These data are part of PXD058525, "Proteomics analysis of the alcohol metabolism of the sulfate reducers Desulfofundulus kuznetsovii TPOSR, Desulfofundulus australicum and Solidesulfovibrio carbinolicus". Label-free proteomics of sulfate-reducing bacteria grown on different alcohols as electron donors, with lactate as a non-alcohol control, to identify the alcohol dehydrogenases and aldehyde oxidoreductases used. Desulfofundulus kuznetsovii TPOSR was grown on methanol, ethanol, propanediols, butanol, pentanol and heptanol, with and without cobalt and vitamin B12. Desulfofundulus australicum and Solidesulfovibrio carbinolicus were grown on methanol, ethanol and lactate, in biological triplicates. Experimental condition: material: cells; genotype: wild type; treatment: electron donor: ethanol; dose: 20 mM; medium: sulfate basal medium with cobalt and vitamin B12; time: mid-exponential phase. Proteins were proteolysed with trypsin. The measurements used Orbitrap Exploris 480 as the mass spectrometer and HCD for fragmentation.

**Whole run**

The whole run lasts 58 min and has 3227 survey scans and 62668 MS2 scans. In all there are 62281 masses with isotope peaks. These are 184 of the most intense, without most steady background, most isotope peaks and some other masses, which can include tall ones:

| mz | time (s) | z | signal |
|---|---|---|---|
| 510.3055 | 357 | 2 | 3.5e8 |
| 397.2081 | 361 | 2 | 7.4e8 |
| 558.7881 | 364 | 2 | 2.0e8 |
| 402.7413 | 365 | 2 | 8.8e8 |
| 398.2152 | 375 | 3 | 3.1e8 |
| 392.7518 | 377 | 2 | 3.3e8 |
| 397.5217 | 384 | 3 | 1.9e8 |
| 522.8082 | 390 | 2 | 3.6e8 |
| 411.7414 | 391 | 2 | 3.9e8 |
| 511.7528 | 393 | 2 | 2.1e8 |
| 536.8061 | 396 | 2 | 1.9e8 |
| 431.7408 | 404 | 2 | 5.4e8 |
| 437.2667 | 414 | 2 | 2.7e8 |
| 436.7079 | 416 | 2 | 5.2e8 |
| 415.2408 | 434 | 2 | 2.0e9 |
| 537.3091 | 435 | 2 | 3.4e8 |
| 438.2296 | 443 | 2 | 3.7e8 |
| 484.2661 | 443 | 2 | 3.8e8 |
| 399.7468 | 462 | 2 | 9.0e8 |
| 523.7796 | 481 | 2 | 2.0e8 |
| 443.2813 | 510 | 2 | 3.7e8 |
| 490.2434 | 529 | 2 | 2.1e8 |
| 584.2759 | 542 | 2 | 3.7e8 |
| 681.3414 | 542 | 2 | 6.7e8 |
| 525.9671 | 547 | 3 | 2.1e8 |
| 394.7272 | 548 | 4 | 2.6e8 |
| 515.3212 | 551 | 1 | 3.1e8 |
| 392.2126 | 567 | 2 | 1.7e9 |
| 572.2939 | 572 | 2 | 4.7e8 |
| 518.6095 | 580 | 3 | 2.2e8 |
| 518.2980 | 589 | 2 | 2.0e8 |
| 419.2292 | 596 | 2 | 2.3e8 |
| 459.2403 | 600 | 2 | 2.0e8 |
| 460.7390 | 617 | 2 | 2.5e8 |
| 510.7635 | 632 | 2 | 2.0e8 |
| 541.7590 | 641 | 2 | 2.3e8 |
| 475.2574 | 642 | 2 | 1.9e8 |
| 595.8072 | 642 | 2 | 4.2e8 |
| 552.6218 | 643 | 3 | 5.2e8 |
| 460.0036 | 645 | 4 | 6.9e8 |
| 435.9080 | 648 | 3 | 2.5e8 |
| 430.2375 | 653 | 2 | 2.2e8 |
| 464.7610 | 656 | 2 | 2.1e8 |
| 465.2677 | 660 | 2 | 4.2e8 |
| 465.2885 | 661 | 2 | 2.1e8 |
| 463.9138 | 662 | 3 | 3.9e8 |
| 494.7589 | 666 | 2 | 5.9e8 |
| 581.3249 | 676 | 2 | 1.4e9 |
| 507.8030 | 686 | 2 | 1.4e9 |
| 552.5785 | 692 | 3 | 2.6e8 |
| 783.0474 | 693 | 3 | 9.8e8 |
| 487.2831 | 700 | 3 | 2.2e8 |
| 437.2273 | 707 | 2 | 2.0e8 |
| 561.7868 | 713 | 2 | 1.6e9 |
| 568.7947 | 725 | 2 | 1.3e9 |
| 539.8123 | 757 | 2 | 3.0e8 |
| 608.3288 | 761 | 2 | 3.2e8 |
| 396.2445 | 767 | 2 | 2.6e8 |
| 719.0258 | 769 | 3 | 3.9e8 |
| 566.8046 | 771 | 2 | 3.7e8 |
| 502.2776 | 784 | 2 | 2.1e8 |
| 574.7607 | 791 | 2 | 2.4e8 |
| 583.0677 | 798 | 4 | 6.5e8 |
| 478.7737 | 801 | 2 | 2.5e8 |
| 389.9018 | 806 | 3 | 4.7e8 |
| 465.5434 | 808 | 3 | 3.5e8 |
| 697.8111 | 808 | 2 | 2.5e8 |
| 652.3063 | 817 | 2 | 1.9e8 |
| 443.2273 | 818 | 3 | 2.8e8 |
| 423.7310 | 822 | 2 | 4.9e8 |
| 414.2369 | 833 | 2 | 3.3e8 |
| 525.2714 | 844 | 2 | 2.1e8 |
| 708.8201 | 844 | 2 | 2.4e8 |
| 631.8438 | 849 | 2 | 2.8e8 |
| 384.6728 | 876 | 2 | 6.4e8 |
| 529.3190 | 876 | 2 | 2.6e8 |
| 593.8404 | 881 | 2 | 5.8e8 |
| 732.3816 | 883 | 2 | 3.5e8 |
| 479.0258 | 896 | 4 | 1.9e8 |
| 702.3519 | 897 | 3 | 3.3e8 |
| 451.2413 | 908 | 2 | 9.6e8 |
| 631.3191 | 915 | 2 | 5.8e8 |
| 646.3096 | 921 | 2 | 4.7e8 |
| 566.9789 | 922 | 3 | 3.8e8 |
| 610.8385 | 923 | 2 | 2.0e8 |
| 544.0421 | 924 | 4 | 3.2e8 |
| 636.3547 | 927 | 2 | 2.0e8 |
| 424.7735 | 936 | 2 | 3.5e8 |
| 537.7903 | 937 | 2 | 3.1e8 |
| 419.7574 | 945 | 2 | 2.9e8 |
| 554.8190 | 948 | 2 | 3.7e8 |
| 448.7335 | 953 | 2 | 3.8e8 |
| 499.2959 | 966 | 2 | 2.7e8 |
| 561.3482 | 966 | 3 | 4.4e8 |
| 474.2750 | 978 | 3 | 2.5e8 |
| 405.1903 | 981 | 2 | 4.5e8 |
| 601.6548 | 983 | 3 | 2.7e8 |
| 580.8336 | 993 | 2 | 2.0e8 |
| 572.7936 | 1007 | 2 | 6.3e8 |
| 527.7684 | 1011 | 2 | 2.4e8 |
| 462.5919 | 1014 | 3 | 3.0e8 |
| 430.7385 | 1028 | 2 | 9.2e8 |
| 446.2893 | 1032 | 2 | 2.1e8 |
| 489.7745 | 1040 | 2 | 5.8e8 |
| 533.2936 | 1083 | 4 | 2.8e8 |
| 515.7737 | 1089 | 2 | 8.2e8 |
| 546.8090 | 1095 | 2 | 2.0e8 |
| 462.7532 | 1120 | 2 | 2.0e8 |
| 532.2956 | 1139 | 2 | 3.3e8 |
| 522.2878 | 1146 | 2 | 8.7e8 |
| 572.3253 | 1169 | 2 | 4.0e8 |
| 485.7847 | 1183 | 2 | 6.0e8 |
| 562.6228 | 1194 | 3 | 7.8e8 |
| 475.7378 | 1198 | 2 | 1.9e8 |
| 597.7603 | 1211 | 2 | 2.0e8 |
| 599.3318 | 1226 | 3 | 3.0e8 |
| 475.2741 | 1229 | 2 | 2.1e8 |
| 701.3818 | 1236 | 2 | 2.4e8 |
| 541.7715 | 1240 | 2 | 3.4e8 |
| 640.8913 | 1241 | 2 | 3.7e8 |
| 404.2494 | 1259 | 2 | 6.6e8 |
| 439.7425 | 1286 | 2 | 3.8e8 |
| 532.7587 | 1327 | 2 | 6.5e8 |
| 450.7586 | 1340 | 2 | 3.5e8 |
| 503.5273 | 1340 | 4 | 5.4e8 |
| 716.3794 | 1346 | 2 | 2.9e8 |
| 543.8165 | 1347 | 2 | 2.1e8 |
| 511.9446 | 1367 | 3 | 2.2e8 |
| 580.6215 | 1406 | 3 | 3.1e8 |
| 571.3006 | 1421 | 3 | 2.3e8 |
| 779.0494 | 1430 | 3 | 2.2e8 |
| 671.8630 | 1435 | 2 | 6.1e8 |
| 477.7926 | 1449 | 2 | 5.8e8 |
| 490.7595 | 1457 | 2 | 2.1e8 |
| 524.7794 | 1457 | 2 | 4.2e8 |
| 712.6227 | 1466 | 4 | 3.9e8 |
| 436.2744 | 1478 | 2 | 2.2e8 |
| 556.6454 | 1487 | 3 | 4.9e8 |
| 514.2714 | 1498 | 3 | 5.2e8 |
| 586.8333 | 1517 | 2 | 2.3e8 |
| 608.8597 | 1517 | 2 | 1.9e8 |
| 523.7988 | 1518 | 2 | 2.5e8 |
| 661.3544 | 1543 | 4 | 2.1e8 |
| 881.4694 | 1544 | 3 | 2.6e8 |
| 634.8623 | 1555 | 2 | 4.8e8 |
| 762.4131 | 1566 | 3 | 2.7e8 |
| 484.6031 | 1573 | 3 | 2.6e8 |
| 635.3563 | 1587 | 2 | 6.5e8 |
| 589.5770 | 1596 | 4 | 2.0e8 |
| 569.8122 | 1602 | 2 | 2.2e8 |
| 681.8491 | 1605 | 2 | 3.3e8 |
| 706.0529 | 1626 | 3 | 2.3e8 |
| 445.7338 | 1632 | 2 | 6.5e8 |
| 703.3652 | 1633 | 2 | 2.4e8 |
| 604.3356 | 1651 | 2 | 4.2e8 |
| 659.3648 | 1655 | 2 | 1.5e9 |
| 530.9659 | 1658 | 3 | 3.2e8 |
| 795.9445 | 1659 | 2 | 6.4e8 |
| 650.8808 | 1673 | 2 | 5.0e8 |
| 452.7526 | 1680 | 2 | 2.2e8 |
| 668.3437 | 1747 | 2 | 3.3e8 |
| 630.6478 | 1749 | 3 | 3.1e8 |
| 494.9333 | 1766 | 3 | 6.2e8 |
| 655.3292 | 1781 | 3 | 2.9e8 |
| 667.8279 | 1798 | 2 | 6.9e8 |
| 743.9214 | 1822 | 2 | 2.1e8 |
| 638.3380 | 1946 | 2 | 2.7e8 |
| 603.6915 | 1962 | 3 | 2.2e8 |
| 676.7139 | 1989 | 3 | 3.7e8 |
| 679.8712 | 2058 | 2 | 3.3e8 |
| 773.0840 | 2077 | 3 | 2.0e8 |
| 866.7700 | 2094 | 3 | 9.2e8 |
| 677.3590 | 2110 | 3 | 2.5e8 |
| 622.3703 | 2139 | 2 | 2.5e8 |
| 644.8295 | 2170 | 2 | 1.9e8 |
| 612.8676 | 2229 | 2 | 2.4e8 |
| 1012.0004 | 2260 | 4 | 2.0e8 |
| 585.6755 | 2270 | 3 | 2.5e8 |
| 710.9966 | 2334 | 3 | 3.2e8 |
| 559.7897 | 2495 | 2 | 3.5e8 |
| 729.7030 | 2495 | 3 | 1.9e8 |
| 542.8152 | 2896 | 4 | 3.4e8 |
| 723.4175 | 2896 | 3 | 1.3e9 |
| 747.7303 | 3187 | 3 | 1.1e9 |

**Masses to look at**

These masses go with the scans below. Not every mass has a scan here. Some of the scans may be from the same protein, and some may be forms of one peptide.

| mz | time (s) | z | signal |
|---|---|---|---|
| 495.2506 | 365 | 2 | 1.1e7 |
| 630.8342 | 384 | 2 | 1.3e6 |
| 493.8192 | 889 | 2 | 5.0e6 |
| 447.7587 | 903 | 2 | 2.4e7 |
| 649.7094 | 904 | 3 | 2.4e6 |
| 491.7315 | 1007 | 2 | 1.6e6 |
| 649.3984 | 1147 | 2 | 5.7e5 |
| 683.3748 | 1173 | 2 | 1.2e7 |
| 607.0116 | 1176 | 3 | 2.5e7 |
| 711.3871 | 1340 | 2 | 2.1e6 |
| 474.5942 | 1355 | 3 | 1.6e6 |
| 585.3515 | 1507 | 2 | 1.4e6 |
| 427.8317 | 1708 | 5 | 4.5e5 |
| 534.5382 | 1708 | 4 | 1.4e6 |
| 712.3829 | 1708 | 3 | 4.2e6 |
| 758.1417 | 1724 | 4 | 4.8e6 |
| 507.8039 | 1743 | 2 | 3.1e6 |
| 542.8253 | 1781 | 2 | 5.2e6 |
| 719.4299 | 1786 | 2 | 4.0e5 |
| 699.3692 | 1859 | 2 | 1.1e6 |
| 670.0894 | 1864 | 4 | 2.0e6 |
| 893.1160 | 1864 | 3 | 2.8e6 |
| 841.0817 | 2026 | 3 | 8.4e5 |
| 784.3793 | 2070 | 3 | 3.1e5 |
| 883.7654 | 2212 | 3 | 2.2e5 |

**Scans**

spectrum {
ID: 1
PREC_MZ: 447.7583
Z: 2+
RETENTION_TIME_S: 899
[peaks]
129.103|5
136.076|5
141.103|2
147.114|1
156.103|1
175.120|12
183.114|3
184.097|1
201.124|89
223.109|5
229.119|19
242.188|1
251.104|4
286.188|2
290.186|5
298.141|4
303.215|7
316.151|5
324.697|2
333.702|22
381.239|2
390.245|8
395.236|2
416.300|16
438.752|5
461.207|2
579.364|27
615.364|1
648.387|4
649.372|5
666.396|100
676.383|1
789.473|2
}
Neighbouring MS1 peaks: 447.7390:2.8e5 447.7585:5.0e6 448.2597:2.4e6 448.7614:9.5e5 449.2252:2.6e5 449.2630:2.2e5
Top candidate: DLSYLKR [0.99]
Marked peaks: imm. Y = 136.076, y1 = 175.120, a2 = 201.124, internal SY-CO = 223.109, b2 = 229.119, internal LK = 242.188, internal SY = 251.104, y2-NH3 = 286.188, y4²⁺ = 290.186, b3-H2O = 298.141, y2 = 303.215, b3 = 316.151, y5-H2O²⁺ = 324.697, y5²⁺ = 333.702, y6-H2O²⁺ = 381.239, y6²⁺ = 390.245, y3 = 416.300, parent-H2O²⁺ = 438.752, b4-H2O = 461.207, y4 = 579.364, y5-H2O = 648.387, y5-NH3 = 649.372, y5 = 666.396

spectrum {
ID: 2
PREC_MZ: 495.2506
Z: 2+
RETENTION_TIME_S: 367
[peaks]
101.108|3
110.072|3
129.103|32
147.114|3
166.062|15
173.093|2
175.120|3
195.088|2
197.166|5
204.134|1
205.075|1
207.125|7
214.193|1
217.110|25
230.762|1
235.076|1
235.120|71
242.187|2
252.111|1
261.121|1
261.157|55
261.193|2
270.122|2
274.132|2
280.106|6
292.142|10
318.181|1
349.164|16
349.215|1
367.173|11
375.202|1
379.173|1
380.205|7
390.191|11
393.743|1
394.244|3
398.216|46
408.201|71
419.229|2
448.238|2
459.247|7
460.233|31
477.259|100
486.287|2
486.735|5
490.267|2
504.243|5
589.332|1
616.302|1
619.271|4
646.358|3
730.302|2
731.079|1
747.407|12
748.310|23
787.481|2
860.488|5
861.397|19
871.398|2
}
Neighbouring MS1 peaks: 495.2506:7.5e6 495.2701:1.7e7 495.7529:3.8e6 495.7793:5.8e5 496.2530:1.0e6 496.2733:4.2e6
Top candidate: KIEDEAER [0.99]
Marked peaks: a1 = 101.108, y1 = 175.120, a2 = 214.193, b4-NH3²⁺ = 235.120, b2 = 242.187, y3 = 375.202, parent-NH3²⁺ = 486.735, y4 = 504.243, y5 = 619.271, y6-H2O = 730.302, y6 = 748.310, y7 = 861.397
Likely also present: KITGVATGGGK (2+), giving y1 = 147.114, y2 = 204.134, y3 = 261.157, y4 = 318.181, y5 = 419.229, y6 = 490.267, y7 = 589.332, y8 = 646.358, y9 = 747.407, y10 = 860.488

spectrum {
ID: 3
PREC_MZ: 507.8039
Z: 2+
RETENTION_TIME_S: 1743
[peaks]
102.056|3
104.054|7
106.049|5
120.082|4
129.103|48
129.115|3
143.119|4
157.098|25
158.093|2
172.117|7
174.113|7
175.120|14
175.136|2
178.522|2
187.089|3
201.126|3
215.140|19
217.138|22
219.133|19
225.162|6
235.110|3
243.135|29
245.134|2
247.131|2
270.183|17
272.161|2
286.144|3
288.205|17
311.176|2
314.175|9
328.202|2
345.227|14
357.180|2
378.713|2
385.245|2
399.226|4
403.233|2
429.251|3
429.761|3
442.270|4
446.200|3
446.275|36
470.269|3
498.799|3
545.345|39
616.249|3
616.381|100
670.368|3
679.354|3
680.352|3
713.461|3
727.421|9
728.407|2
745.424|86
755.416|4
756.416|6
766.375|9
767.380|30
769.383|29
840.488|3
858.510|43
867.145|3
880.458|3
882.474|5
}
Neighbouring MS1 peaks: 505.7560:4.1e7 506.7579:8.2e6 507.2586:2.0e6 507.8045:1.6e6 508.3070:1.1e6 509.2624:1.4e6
Top candidate: GVLEAVTGLR [0.99]
Marked peaks: imm. E = 102.056, a2 = 129.103, imm. R = 129.115, b2 = 157.098, y1-NH3 = 158.093, y1 = 175.120, internal VT = 201.126, internal LE-CO = 215.140, internal LE = 243.135, b3 = 270.183, internal AVT = 272.161, y2 = 288.205, internal LEA = 314.175, y3-NH3 = 328.202, y3 = 345.227, b4 = 399.226, y4-NH3 = 429.251, y8²⁺ = 429.761, a5 = 442.270, y4 = 446.275, b5 = 470.269, parent-H2O²⁺ = 498.799, y5 = 545.345, y6 = 616.381, y7-H2O = 727.421, y7 = 745.424, b9 = 840.488, y8 = 858.510

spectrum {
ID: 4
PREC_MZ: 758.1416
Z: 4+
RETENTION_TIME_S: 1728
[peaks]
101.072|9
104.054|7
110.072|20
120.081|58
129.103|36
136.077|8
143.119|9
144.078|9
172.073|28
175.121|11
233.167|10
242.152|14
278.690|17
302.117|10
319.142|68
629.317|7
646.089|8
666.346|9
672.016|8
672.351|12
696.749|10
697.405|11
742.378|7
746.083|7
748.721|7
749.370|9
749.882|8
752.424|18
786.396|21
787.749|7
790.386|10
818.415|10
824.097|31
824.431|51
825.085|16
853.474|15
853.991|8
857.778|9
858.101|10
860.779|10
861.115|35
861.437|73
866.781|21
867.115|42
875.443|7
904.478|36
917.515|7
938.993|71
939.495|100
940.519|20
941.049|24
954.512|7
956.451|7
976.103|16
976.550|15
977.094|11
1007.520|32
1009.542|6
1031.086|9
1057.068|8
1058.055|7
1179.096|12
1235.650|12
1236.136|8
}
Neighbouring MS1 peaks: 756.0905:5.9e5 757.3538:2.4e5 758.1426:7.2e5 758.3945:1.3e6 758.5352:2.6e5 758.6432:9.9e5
Top candidate: NGFLQIDEVHPEYYQIVQAGGDRRPK [0.90]
Marked peaks: imm. Q = 101.072, imm. H = 110.072, imm. F = 120.081, y1-H2O = 129.103, imm. Y = 136.077, a2 = 144.078, b2 = 172.073, y4²⁺ = 278.690, b3-NH3 = 302.117, b3 = 319.142, y17³⁺ = 672.016, y17³⁺+i = 672.351, y20³⁺ = 786.396, y21³⁺ = 824.097, y21³⁺+i = 824.431, y22³⁺ = 866.781, y22³⁺+i = 867.115, y23³⁺ = 904.478, y16²⁺ = 938.993, y16²⁺+i = 939.495, y17²⁺ = 1007.520, y18²⁺ = 1057.068, y20²⁺ = 1179.096, y21²⁺ = 1235.650

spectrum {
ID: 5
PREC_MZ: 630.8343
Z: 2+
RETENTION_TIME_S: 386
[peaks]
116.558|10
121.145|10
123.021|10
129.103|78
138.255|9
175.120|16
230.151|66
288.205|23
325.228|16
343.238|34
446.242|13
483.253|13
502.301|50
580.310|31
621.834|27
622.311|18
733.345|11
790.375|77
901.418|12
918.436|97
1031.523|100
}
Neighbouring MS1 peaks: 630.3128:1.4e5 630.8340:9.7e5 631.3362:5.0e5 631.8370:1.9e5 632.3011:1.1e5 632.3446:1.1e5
Top candidate: TKIQGTADEAAR [0.99]
Marked peaks: y1 = 175.120, b2 = 230.151, b3-H2O = 325.228, b3 = 343.238, y4 = 446.242, y11²⁺ = 580.310, parent-H2O²⁺ = 621.834, parent-NH3²⁺ = 622.311, y7 = 733.345, y8 = 790.375, y9-NH3 = 901.418, y9 = 918.436, y10 = 1031.523

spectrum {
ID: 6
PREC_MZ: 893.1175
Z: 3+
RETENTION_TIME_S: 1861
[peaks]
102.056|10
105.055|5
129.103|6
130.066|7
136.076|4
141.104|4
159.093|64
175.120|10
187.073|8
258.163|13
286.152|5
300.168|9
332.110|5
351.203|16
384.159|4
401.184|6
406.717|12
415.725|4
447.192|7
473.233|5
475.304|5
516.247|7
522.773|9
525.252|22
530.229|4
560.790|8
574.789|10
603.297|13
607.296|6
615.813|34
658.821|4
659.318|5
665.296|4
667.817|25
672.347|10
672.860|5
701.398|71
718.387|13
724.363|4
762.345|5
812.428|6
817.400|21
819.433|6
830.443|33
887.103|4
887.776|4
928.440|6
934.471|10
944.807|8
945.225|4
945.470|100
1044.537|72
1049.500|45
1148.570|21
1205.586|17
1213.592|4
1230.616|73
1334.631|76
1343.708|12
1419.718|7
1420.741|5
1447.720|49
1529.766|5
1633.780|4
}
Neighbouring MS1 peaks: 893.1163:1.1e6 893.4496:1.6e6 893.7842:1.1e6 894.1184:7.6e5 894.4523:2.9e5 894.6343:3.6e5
Top candidate: AVRDYLTDDVGEIWVDEPETAKR [0.99]
Marked peaks: imm. E = 102.056, imm. Y = 136.076, imm. W = 159.093, y1 = 175.120, internal GE = 187.073, internal TDD = 332.110, y6²⁺ = 351.203, internal WVD = 401.184, y7-H2O²⁺ = 406.717, y7²⁺ = 415.725, y8²⁺ = 473.233, y4 = 475.304, b9-H2O²⁺ = 516.247, y9²⁺ = 522.773, b9²⁺ = 525.252, internal WVDE = 530.229, b10²⁺ = 574.789, b11²⁺ = 603.297, y10-NH3²⁺ = 607.296, y10²⁺ = 615.813, b12-H2O²⁺ = 658.821, b12-H2O²⁺+i = 659.318, b12²⁺ = 667.817, y11²⁺ = 672.347, y6 = 701.398, b6 = 718.387, b13²⁺ = 724.363, y7-H2O = 812.428, b14²⁺ = 817.400, b7 = 819.433, y7 = 830.443, parent-H2O³⁺ = 887.103, y8-NH3 = 928.440, b8 = 934.471, y8 = 945.470, y9 = 1044.537, b9 = 1049.500, b10 = 1148.570, b11 = 1205.586, y10-NH3 = 1213.592, y10 = 1230.616, b12 = 1334.631, y11 = 1343.708, a13 = 1419.718, b13 = 1447.720, y13 = 1529.766, b14 = 1633.780

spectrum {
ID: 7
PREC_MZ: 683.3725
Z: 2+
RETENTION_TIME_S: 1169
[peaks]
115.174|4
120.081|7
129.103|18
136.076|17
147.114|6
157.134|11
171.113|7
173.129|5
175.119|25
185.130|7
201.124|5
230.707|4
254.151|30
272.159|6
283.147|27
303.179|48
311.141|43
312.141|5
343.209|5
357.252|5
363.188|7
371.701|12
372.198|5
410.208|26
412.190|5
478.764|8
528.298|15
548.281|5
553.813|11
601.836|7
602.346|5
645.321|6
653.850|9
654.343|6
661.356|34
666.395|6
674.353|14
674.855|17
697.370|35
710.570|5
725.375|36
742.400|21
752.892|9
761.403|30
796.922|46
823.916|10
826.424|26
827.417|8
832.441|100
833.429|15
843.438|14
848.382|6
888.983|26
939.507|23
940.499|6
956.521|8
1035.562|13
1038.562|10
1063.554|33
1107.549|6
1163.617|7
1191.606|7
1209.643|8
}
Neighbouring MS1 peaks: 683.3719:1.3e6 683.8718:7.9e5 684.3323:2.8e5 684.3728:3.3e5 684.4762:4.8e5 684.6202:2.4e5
Top candidate: YFVLTPGREQR [0.99]
Marked peaks: imm. F = 120.081, imm. Y = 136.076, y1 = 175.119, a2 = 283.147, y2 = 303.179, b2 = 311.141, y6-NH3²⁺ = 363.188, y6²⁺ = 371.701, b3 = 410.208, y8²⁺ = 478.764, y9²⁺ = 528.298, y10²⁺ = 601.836, parent-H2O²⁺ = 674.353, parent-NH3²⁺ = 674.855, y6-NH3 = 725.375, y6 = 742.400, y7-NH3 = 826.424, y7 = 843.438, y8-NH3 = 939.507, y8 = 956.521, a9 = 1035.562, y9-NH3 = 1038.562, b9 = 1063.554, a10 = 1163.617, b10 = 1191.606

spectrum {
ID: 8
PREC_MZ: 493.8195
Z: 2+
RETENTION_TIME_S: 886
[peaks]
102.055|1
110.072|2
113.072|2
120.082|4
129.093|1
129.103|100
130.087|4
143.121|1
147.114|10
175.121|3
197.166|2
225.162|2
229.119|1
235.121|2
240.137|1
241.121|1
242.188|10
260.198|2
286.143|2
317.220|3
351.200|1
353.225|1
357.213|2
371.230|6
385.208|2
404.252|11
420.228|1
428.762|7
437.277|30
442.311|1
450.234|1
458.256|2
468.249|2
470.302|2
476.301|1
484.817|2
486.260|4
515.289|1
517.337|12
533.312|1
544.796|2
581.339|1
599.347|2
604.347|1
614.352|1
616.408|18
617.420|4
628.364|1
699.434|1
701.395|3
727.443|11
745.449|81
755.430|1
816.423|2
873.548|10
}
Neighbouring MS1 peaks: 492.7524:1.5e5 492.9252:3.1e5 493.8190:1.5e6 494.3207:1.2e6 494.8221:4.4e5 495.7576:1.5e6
Top candidate: LKEVISGLK [0.99]
Marked peaks: imm. E = 102.055, y1-H2O = 129.103, y1-NH3 = 130.087, y1 = 147.114, b2-NH3 = 225.162, internal EV = 229.119, b2 = 242.188, y2 = 260.198, y3 = 317.220, b3-H2O = 353.225, internal KEV = 357.213, b3 = 371.230, y4 = 404.252, y8-NH3²⁺ = 428.762, y8²⁺ = 437.277, b4 = 470.302, parent-H2O²⁺ = 484.817, y5 = 517.337, y6 = 616.408, b7 = 727.443, y7 = 745.449, y8 = 873.548

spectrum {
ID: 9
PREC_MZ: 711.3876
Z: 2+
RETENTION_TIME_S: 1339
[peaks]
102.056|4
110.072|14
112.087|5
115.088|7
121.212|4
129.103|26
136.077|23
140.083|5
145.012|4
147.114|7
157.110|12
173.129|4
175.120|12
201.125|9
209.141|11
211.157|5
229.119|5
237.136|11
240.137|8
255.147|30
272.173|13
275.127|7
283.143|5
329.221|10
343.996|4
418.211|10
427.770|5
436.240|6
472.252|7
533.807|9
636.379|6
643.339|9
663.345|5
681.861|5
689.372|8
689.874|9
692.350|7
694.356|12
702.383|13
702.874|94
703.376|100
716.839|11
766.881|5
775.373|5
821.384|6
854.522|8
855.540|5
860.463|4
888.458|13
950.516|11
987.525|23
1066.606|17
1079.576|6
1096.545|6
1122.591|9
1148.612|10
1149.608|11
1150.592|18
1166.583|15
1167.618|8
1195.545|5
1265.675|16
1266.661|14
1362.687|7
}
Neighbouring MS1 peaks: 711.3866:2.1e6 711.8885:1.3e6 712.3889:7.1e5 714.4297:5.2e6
Top candidate: RVSEMATLVYPR [0.99]
Marked peaks: imm. E = 102.056, imm. R-NH3 = 112.087, imm. Y = 136.077, y1-H2O = 157.110, y1 = 175.120, y2-NH3 = 255.147, y2 = 272.173, y3-NH3 = 418.211, b4 = 472.252, parent-H2O²⁺ = 702.383, parent-NH3²⁺ = 702.874, parent-NH3²⁺+i = 703.376, b7 = 775.373, a8 = 860.463, b8 = 888.458, y8 = 950.516, b9 = 987.525, y9 = 1079.576, b10 = 1150.592, y10 = 1166.583, y11 = 1265.675

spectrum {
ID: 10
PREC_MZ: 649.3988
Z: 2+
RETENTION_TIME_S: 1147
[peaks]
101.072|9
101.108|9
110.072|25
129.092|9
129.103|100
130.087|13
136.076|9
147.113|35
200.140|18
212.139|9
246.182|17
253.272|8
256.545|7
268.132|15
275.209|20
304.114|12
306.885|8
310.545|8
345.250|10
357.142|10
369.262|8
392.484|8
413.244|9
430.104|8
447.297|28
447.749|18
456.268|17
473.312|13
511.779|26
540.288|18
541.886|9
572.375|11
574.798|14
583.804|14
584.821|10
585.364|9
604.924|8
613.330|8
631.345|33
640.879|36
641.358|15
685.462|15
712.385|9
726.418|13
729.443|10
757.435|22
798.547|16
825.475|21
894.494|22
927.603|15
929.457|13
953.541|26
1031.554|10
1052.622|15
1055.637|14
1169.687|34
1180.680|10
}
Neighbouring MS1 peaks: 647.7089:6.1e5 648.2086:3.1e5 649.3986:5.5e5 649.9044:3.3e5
Top candidate: KNQELLVQVVK [0.99]
Marked peaks: imm. Q = 101.072, a1 = 101.108, y1-H2O = 129.103, y1-NH3 = 130.087, y1 = 147.113, y2 = 246.182, y3 = 345.250, b7²⁺ = 413.244, y4 = 473.312, y5 = 572.375, b5 = 613.330, parent-NH3²⁺ = 640.879, y6 = 685.462, b6 = 726.418, y7 = 798.547, b7 = 825.475, y8 = 927.603, b8 = 953.541, b9 = 1052.622, y9 = 1055.637, y10 = 1169.687

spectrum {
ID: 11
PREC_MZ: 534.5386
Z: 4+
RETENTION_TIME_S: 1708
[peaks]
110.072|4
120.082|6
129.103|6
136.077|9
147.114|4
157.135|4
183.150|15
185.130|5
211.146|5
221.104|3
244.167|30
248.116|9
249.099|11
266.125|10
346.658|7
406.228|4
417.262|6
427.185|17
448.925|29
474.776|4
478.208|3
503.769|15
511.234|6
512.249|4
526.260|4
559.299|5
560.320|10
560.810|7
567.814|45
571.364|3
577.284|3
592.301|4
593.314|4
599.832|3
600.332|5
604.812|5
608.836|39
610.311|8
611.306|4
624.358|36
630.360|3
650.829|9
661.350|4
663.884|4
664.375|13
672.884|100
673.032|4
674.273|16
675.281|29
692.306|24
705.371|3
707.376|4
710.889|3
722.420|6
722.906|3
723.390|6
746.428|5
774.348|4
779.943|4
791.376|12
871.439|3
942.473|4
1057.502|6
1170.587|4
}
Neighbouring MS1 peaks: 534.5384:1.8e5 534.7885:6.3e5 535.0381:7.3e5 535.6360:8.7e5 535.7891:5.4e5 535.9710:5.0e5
Top candidate: QHPDVDVPLWDRFNLRK [0.99]
Marked peaks: imm. H = 110.072, imm. F = 120.082, y1-H2O = 129.103, y1 = 147.114, internal PL-CO = 183.150, internal PL = 211.146, b2-H2O = 248.116, b2-NH3 = 249.099, b2 = 266.125, b6²⁺ = 346.658, y6²⁺ = 417.262, internal PDVD = 427.185, y10³⁺ = 448.925, y7²⁺ = 474.776, b4 = 478.208, y8-NH3²⁺ = 559.299, y8²⁺ = 567.814, b5 = 577.284, y9²⁺ = 624.358, y10-H2O²⁺ = 663.884, y10-NH3²⁺ = 664.375, y10²⁺ = 672.884, b6-NH3 = 675.281, b6 = 692.306, y11²⁺ = 722.420, b7-NH3 = 774.348, y12²⁺ = 779.943, b7 = 791.376

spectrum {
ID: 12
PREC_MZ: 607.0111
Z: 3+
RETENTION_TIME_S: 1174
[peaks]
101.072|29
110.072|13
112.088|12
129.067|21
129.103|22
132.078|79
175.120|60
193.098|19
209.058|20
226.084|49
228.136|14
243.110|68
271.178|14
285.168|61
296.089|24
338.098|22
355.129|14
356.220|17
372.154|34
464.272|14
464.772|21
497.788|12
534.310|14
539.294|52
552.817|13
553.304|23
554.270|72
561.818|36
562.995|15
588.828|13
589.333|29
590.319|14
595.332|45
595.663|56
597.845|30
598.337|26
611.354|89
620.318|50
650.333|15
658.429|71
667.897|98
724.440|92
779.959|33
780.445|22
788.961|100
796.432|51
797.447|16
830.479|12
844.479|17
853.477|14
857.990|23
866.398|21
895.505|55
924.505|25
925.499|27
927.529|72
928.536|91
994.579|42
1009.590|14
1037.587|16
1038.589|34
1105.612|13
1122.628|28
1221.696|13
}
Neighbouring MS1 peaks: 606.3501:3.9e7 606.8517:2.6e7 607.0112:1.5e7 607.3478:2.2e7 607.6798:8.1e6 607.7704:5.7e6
Top candidate: NQELLVQVVKEPTGHK [0.99]
Marked peaks: imm. Q = 101.072, imm. H = 110.072, y1-H2O = 129.103, b2-NH3 = 226.084, internal VQ = 228.136, b2 = 243.110, b3-NH3 = 355.129, internal ELL = 356.220, b3 = 372.154, y9²⁺ = 497.788, y5 = 539.294, y10-H2O²⁺ = 552.817, y10-NH3²⁺ = 553.304, y10²⁺ = 561.818, y11²⁺ = 611.354, y6-H2O = 650.333, y12²⁺ = 667.897, y13²⁺ = 724.440, y14-H2O²⁺ = 779.959, y14-NH3²⁺ = 780.445, y14²⁺ = 788.961, y7 = 796.432, y15-NH3²⁺ = 844.479, y8 = 895.505, b8 = 924.505, y9 = 994.579, y10-NH3 = 1105.612, y10 = 1122.628, y11 = 1221.696
Likely also present: GARPGDLVSAIR (2+), giving b2 = 129.067, y1 = 175.120, b3 = 285.168, b6 = 554.270, y6 = 658.429, y8 = 830.479, y9 = 927.529

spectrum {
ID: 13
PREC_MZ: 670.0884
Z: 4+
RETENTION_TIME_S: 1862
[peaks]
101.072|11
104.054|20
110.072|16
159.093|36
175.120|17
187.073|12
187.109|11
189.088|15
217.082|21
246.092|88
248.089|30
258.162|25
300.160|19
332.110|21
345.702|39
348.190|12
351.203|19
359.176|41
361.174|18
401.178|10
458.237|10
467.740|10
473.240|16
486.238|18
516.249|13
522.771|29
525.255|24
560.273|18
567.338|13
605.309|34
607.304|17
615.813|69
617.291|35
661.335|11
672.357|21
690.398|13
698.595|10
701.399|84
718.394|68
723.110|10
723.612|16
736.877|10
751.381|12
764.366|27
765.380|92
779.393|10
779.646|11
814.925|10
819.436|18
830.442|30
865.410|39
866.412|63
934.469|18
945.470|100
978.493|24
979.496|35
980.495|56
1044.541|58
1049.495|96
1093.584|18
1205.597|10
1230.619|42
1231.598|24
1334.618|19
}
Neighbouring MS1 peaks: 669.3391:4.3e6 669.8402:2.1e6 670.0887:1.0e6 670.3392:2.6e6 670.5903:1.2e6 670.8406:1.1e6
The same neutral mass as scan 6, in a different charge state and at about the same time. Shared peaks include scan 6's y7, y8, y8²⁺, y9, y9²⁺, y10, y10²⁺ and y11²⁺.
Top candidate: AVRDYLTDDVGEIWVDEPETAKR [0.99]
Marked peaks: imm. W = 159.093, y1 = 175.120, internal GE = 187.073, internal TD-CO = 189.088, internal TD = 217.082, internal GEI = 300.160, internal TDD = 332.110, y6²⁺ = 351.203, b8²⁺ = 467.740, y8²⁺ = 473.240, internal GEIW = 486.238, b9-H2O²⁺ = 516.249, y9²⁺ = 522.771, b9²⁺ = 525.255, b5 = 605.309, y10-NH3²⁺ = 607.304, y10²⁺ = 615.813, y11²⁺ = 672.357, a6 = 690.398, y6 = 701.399, b6 = 718.394, y12²⁺ = 736.877, y14²⁺ = 814.925, b7 = 819.436, y7 = 830.442, b8 = 934.469, y8 = 945.470, y9 = 1044.541, b9 = 1049.495, b11 = 1205.597, y10 = 1230.619, b12 = 1334.618

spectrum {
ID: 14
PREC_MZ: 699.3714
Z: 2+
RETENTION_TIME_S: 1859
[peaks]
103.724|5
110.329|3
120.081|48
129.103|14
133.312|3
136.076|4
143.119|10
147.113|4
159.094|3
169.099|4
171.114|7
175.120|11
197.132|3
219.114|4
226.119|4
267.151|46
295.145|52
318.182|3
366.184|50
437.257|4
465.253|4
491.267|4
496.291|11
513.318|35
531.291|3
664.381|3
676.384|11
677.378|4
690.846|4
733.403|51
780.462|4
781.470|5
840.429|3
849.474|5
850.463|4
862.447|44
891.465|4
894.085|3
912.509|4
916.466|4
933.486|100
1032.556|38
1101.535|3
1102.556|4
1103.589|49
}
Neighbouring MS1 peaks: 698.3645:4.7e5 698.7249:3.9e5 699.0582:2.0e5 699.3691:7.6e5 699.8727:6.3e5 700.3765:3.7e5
Top candidate: FFAVAEGYPQLR [0.99]
Marked peaks: imm. F = 120.081, imm. Y = 136.076, internal AV-CO = 143.119, internal AV = 171.114, y1 = 175.120, internal FA = 219.114, internal PQ = 226.119, a2 = 267.151, b2 = 295.145, internal FAV = 318.182, b3 = 366.184, a4 = 437.257, b4 = 465.253, y4-NH3 = 496.291, y4 = 513.318, y5 = 676.384, y6 = 733.403, y7 = 862.447, y8-NH3 = 916.466, y8 = 933.486, y9 = 1032.556, y10 = 1103.589

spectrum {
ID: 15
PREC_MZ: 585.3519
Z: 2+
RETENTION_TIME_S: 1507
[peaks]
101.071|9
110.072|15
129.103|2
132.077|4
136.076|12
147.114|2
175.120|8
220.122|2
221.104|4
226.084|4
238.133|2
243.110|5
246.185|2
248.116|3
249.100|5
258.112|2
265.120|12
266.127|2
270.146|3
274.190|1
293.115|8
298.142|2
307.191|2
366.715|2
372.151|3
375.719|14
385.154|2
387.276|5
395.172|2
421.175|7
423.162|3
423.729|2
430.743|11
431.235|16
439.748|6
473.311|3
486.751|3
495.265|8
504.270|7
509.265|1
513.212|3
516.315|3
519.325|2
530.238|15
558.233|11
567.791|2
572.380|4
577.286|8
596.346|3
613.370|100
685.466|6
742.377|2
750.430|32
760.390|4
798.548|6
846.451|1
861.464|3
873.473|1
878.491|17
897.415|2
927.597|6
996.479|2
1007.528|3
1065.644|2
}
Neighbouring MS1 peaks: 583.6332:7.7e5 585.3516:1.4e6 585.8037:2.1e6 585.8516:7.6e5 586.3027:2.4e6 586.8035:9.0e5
Compared with scan 10, the neutral mass is about 128.09 Da lighter. The peaks in common include that scan's y1, y2, y4, y5, y6, y7 and y8.
Top candidate: NQELLVQVVK [0.90]
Marked peaks: imm. Q = 101.071, y1-H2O = 129.103, y1 = 147.114, b2-NH3 = 226.084, b2 = 243.110, y2 = 246.185, b3 = 372.151, y4 = 473.311, y9-H2O²⁺ = 519.325, y5 = 572.380, y6 = 685.466, y7 = 798.548, y8 = 927.597

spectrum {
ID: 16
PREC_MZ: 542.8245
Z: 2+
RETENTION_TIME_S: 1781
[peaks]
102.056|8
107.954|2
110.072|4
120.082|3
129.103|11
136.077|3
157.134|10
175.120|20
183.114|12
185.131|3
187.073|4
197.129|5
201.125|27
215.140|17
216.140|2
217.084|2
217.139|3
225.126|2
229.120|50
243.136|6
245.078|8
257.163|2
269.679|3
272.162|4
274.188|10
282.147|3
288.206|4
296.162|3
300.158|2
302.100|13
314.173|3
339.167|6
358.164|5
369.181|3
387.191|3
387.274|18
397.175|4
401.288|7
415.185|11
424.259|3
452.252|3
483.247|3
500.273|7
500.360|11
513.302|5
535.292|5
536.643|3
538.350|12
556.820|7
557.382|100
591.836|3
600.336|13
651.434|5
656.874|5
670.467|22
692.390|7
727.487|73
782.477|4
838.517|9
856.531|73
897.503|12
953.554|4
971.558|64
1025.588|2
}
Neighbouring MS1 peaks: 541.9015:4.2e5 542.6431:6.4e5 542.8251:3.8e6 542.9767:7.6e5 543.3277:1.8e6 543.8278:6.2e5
Top candidate: LDEGLGLIVR [0.99]
Marked peaks: imm. E = 102.056, y1 = 175.120, internal EG = 187.073, a2 = 201.125, internal DE-CO = 217.084, b2 = 229.120, internal DE = 245.078, y2-NH3 = 257.163, y2 = 274.188, internal EGL-H2O = 282.147, internal EGL = 300.158, internal DEG = 302.100, b3 = 358.164, a4 = 387.191, y3 = 387.274, b4-H2O = 397.175, b4 = 415.185, y4 = 500.360, y5 = 557.382, y6 = 670.467, y7 = 727.487, y8-H2O = 838.517, y8 = 856.531, y9-H2O = 953.554, y9 = 971.558
Likely also present: ELALSSKDMLHLLR (3+), giving b2 = 243.136, y2 = 288.206, b3 = 314.173, y3 = 401.288, y4 = 538.350, y5 = 651.434, y6 = 782.477, y7 = 897.503

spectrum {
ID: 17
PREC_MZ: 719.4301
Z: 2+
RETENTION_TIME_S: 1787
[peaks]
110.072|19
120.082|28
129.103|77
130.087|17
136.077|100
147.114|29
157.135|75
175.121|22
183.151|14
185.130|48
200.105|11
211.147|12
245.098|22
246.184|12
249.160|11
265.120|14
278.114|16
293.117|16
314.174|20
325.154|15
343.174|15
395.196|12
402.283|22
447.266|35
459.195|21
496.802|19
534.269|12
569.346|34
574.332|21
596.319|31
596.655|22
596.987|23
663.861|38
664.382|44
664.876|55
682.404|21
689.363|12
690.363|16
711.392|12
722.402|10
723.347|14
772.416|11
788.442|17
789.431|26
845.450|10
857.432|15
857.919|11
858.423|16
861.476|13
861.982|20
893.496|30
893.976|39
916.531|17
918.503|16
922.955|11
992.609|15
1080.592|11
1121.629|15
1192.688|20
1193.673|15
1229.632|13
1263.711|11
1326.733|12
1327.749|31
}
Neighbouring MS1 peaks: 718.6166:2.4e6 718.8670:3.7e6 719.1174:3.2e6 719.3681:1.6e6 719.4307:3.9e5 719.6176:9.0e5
Top candidate: RADLIPNLVEAVK [0.80]; other [0.20]
Marked peaks: y1-H2O = 129.103, y1-NH3 = 130.087, y1 = 147.114, y2 = 246.184, b3 = 343.174, b8²⁺ = 447.266, b9²⁺ = 496.802, b5 = 569.346, b9 = 992.609, b10 = 1121.629, b11 = 1192.688, y11-NH3 = 1193.673
Likely also present: ALEYLGYYNPM[+15.9949]VDPAEIKVDGDKVR (4+), giving y1 = 175.121, b2 = 185.130, b3 = 314.174, y3 = 402.283, y5 = 574.332, y6 = 689.363, y8 = 916.531

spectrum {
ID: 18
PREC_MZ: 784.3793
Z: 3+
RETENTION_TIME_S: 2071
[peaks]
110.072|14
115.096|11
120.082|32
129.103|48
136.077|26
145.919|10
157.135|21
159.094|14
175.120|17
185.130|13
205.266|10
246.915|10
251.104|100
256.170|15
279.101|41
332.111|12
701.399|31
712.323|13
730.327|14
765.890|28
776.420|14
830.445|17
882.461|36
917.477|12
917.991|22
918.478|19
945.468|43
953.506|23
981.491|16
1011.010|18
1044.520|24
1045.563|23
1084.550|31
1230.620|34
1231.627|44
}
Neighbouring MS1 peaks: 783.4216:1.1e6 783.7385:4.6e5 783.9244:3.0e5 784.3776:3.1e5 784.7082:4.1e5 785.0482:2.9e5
Compared with scan 13, the neutral mass is about 326.21 Da lighter. Recurring here: that scan's y1, y6, y7, y8 and y10. Shifted by that mass: that scan's b5 to 279.101 (b2 here).
Top candidate: DYLTDDVGEIWVDEPETAKR [0.90]
Marked peaks: imm. Y = 136.077, imm. W = 159.094, y1 = 175.120, a2 = 251.104, b2 = 279.101, internal TDD = 332.111, y6 = 701.399, y7 = 830.445, y8 = 945.468, y10 = 1230.620, y10+i = 1231.627

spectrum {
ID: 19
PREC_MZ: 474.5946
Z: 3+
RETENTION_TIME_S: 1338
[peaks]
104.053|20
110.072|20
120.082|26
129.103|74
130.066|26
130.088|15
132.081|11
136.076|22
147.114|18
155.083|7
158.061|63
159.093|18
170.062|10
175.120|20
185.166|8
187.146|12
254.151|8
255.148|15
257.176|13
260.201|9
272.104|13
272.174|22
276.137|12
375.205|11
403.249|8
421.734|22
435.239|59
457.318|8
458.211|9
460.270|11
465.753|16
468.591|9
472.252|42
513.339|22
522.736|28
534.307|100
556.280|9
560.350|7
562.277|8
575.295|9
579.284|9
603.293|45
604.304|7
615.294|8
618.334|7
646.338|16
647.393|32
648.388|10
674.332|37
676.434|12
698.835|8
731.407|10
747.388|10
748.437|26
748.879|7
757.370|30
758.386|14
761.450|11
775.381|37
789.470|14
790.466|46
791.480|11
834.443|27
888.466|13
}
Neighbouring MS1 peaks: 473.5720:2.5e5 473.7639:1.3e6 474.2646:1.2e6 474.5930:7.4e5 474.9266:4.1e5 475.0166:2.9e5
The same neutral mass as scan 9, in a different charge state and at about the same time. The peaks in common include scan 9's b4, b7, b8, y1 and y2.
Top candidate: RVSEMATLVYPR [0.99]
Marked peaks: imm. M = 104.053, b2-NH3²⁺ = 120.082, imm. Y = 136.076, y1 = 175.120, y2-NH3 = 255.148, y2 = 272.174, y3 = 435.239, parent-H2O³⁺ = 468.591, b4 = 472.252, y4 = 534.307, y10-NH3²⁺ = 575.295, b5 = 603.293, a6 = 646.338, y5 = 647.393, b6 = 674.332, y6-NH3 = 731.407, a7 = 747.388, y6 = 748.437, b7-H2O = 757.370, b7 = 775.381, b8 = 888.466

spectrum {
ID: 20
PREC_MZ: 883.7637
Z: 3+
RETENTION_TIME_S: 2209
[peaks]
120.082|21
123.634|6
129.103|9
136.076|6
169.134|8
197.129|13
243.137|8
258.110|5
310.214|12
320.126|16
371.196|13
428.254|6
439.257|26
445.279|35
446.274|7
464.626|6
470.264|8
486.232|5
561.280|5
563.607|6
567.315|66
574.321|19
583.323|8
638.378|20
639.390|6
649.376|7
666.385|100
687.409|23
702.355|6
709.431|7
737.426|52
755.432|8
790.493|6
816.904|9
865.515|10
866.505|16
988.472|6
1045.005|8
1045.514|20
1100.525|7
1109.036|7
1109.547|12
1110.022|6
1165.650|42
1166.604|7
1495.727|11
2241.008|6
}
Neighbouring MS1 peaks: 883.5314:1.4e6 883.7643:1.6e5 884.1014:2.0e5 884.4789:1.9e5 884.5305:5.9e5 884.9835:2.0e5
Top candidate: N[+0.9840]GFLQIDEVHPEYYQIVQAGGDR [0.75]; other [0.25]
Marked peaks: imm. F = 120.082, imm. Y = 136.076, b3 = 320.126, y7 = 702.355, y17²⁺ = 988.472, y18²⁺ = 1045.005, y19-NH3²⁺ = 1100.525, y19²⁺ = 1109.036, y19²⁺+i = 1109.547, y13 = 1495.727

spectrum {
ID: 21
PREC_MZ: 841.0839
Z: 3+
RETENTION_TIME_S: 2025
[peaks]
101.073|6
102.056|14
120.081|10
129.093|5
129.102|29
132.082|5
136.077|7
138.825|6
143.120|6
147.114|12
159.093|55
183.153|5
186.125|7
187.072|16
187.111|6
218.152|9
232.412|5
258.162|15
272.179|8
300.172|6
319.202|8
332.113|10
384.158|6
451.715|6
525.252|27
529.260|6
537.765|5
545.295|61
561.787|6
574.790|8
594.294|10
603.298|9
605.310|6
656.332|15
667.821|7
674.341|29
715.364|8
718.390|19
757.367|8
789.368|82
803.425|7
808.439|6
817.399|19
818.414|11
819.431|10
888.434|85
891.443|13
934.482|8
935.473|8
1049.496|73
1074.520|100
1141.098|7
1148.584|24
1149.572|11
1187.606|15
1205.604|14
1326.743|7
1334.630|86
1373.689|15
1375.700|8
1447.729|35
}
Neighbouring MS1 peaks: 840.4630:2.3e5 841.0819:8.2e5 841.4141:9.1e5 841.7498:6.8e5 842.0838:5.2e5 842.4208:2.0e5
Relative to scan 13, the neutral mass is about 156.09 Da lighter. The peaks in common include that scan's b5, b6, b7, b8, b9, b9²⁺, b11 and b12. Moved by the same mass: that scan's y6 to 545.295 (y5 here), y7 to 674.341 (y6 here), y8 to 789.368 (y7 here), y9 to 888.434 (y8 here), y10 to 1074.520 (y9 here).
Top candidate: AVRDYLTDDVGEIWVDEPETAK [0.99]
Marked peaks: imm. E = 102.056, y1-H2O = 129.102, imm. Y = 136.077, a2 = 143.120, y1 = 147.114, imm. W = 159.093, internal GE = 187.072, y2 = 218.152, internal IW-CO = 272.179, internal IW = 300.172, y3 = 319.202, internal TDD = 332.113, b9²⁺ = 525.252, y9²⁺ = 537.765, y5 = 545.295, b10²⁺ = 574.790, b11²⁺ = 603.298, b5 = 605.310, y6-H2O = 656.332, b12²⁺ = 667.821, y6 = 674.341, b13-H2O²⁺ = 715.364, b6 = 718.390, y7 = 789.368, b14²⁺ = 817.399, b7 = 819.431, y8 = 888.434, b8 = 934.482, b9 = 1049.496, y9 = 1074.520, y10 = 1187.606, b11 = 1205.604, b12 = 1334.630, b13 = 1447.729

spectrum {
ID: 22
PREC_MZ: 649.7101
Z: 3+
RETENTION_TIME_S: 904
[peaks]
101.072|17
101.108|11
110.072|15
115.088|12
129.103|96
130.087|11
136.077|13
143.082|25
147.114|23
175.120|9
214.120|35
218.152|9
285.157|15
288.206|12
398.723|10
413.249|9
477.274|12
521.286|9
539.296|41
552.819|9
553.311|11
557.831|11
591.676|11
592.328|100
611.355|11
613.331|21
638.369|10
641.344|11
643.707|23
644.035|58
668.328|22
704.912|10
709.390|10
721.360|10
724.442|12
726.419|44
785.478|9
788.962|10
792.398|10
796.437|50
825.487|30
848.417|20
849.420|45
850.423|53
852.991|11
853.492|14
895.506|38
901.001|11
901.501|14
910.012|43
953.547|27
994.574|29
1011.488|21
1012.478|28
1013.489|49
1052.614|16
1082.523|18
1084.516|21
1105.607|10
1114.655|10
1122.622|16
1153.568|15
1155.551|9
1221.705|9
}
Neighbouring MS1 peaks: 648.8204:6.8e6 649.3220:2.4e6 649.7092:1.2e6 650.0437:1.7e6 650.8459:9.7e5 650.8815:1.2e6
Compared with scan 12, the neutral mass is about 128.10 Da heavier. The peaks in common include scan 12's y5, y7, y8, y9, y11, y11²⁺, y13²⁺ and y14²⁺. Moved by the same mass: that scan's b8 to 1052.614 (b9 here).
Top candidate: KNQELLVQVVKEPTGHK [0.99]
Marked peaks: imm. Q = 101.072, a1 = 101.108, imm. H = 110.072, y1-H2O = 129.103, y1-NH3 = 130.087, y1 = 147.114, y7²⁺ = 398.723, b7²⁺ = 413.249, b8²⁺ = 477.274, y5-H2O = 521.286, y5 = 539.296, y10-H2O²⁺ = 552.819, y10-NH3²⁺ = 553.311, y11²⁺ = 611.355, b5 = 613.331, parent-H2O³⁺ = 643.707, parent-NH3³⁺ = 644.035, b12²⁺ = 704.912, b6-NH3 = 709.390, y13²⁺ = 724.442, b6 = 726.419, y14²⁺ = 788.962, y7 = 796.437, b7 = 825.487, y15²⁺ = 852.991, y15²⁺+i = 853.492, y8 = 895.506, b16²⁺ = 901.001, y16-NH3²⁺ = 901.501, y16²⁺ = 910.012, b8 = 953.547, y9 = 994.574, b9 = 1052.614, y10-NH3 = 1105.607, y11 = 1221.705
Likely also present: AAAAYGASEISER (2+), giving b2 = 143.082, y1 = 175.120, b3 = 214.120, b4 = 285.157, y8 = 848.417, y10 = 1082.523

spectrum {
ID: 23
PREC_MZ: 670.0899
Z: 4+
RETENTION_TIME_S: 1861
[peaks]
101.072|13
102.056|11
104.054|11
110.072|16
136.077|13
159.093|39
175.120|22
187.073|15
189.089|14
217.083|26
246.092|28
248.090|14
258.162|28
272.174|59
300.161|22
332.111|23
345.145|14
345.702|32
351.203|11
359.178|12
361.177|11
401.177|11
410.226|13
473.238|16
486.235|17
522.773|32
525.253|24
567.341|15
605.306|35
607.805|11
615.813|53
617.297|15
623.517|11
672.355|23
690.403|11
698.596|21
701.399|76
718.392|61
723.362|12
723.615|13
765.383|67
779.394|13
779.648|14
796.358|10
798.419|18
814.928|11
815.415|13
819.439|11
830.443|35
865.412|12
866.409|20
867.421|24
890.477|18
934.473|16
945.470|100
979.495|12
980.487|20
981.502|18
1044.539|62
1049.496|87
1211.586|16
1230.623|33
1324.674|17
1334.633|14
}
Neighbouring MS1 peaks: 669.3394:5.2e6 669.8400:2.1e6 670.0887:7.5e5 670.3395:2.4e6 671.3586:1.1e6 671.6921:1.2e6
Same neutral mass as scan 6, at another charge and at about the same time. The peaks in common include scan 6's y7, y8, y8²⁺, y9, y9²⁺, y10, y10²⁺ and y11²⁺.
Top candidate: AVRDYLTDDVGEIWVDEPETAKR [0.99]
Marked peaks: imm. E = 102.056, imm. Y = 136.077, imm. W = 159.093, y1 = 175.120, internal GE = 187.073, internal TD-CO = 189.089, internal TD = 217.083, internal TDD = 332.111, y6²⁺ = 351.203, b7²⁺ = 410.226, y8²⁺ = 473.238, internal GEIW = 486.235, y9²⁺ = 522.773, b9²⁺ = 525.253, b5 = 605.306, y10²⁺ = 615.813, y11²⁺ = 672.355, y6 = 701.399, b6 = 718.392, y13²⁺ = 765.383, y14²⁺ = 814.928, b7 = 819.439, y7 = 830.443, b8 = 934.473, y8 = 945.470, y9 = 1044.539, b9 = 1049.496, y10 = 1230.623, b12 = 1334.633

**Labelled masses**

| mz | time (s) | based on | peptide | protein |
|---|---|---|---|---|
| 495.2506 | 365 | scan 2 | KIEDEAER | Ribonuclease G (A0A4P6I5T2) |
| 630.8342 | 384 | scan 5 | TKIQGTADEAAR | LemA family protein (A0A4P6HQI8) |
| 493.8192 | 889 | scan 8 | LKEVISGLK | Ribonuclease G (A0A4P6I5T2) |
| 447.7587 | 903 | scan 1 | DLSYLKR | Ribonuclease G (A0A4P6I5T2) |
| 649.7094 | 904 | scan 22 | KNQELLVQVVKEPTGHK | Ribonuclease G (A0A4P6I5T2) |
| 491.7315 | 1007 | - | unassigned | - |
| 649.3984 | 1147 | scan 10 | KNQELLVQVVK | Ribonuclease G (A0A4P6I5T2) |
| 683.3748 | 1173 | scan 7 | YFVLTPGREQR | Ribonuclease G (A0A4P6I5T2) |
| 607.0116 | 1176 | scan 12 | NQELLVQVVKEPTGHK | Ribonuclease G (A0A4P6I5T2) |
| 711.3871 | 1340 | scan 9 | RVSEMATLVYPR | Ribonuclease G (A0A4P6I5T2) |
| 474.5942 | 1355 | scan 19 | RVSEMATLVYPR | Ribonuclease G (A0A4P6I5T2) |
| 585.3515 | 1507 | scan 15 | NQELLVQVVK | Ribonuclease G (A0A4P6I5T2) |
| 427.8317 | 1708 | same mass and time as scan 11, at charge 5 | QHPDVDVPLWDRFNLRK | Ribonuclease G (A0A4P6I5T2) |
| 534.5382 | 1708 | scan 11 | QHPDVDVPLWDRFNLRK | Ribonuclease G (A0A4P6I5T2) |
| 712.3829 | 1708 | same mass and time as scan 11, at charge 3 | QHPDVDVPLWDRFNLRK | Ribonuclease G (A0A4P6I5T2) |
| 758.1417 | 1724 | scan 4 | NGFLQIDEVHPEYYQIVQAGGDRRPK | Ribonuclease G (A0A4P6I5T2) |
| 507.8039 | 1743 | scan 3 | GVLEAVTGLR | LemA family protein (A0A4P6HQI8) |
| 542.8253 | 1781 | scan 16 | LDEGLGLIVR | Ribonuclease G (A0A4P6I5T2) |
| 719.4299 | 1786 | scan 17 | RADLIPNLVEAVK (uncertain) | LemA family protein (A0A4P6HQI8), if the peptide is right |
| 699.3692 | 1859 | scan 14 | FFAVAEGYPQLR | LemA family protein (A0A4P6HQI8) |
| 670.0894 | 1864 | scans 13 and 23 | AVRDYLTDDVGEIWVDEPETAKR | Ribonuclease G (A0A4P6I5T2) |
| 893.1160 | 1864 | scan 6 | AVRDYLTDDVGEIWVDEPETAKR | Ribonuclease G (A0A4P6I5T2) |
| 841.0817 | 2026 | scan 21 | AVRDYLTDDVGEIWVDEPETAK | Ribonuclease G (A0A4P6I5T2) |
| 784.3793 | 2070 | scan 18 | DYLTDDVGEIWVDEPETAKR | Ribonuclease G (A0A4P6I5T2) |
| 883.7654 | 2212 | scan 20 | N[+0.9840]GFLQIDEVHPEYYQIVQAGGDR (uncertain) | Ribonuclease G (A0A4P6I5T2), if the peptide is right |

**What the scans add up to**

- Scans 1, 2, 4, 6, 7, 8, 9, 10, 11, 12, 13, 15, 16, 18, 19, 21, 22 and 23: 15 peptides of Ribonuclease G (C3Y92_07700, A0A4P6I5T2, Solidesulfovibrio carbinolicus). These scans cover residues 72-97, 107-123, 137-147, 152-159, 162-180, 194-200, 228-261 and 268-284 of its 487 residues. Scan 20 may belong here too.
- Scans 3, 5 and 14: 3 peptides of LemA family protein (C3Y92_09785, A0A4P6HQI8, Solidesulfovibrio carbinolicus). These scans cover residues 66-87 and 101-112 of its 190 residues. Scan 17 may belong here too.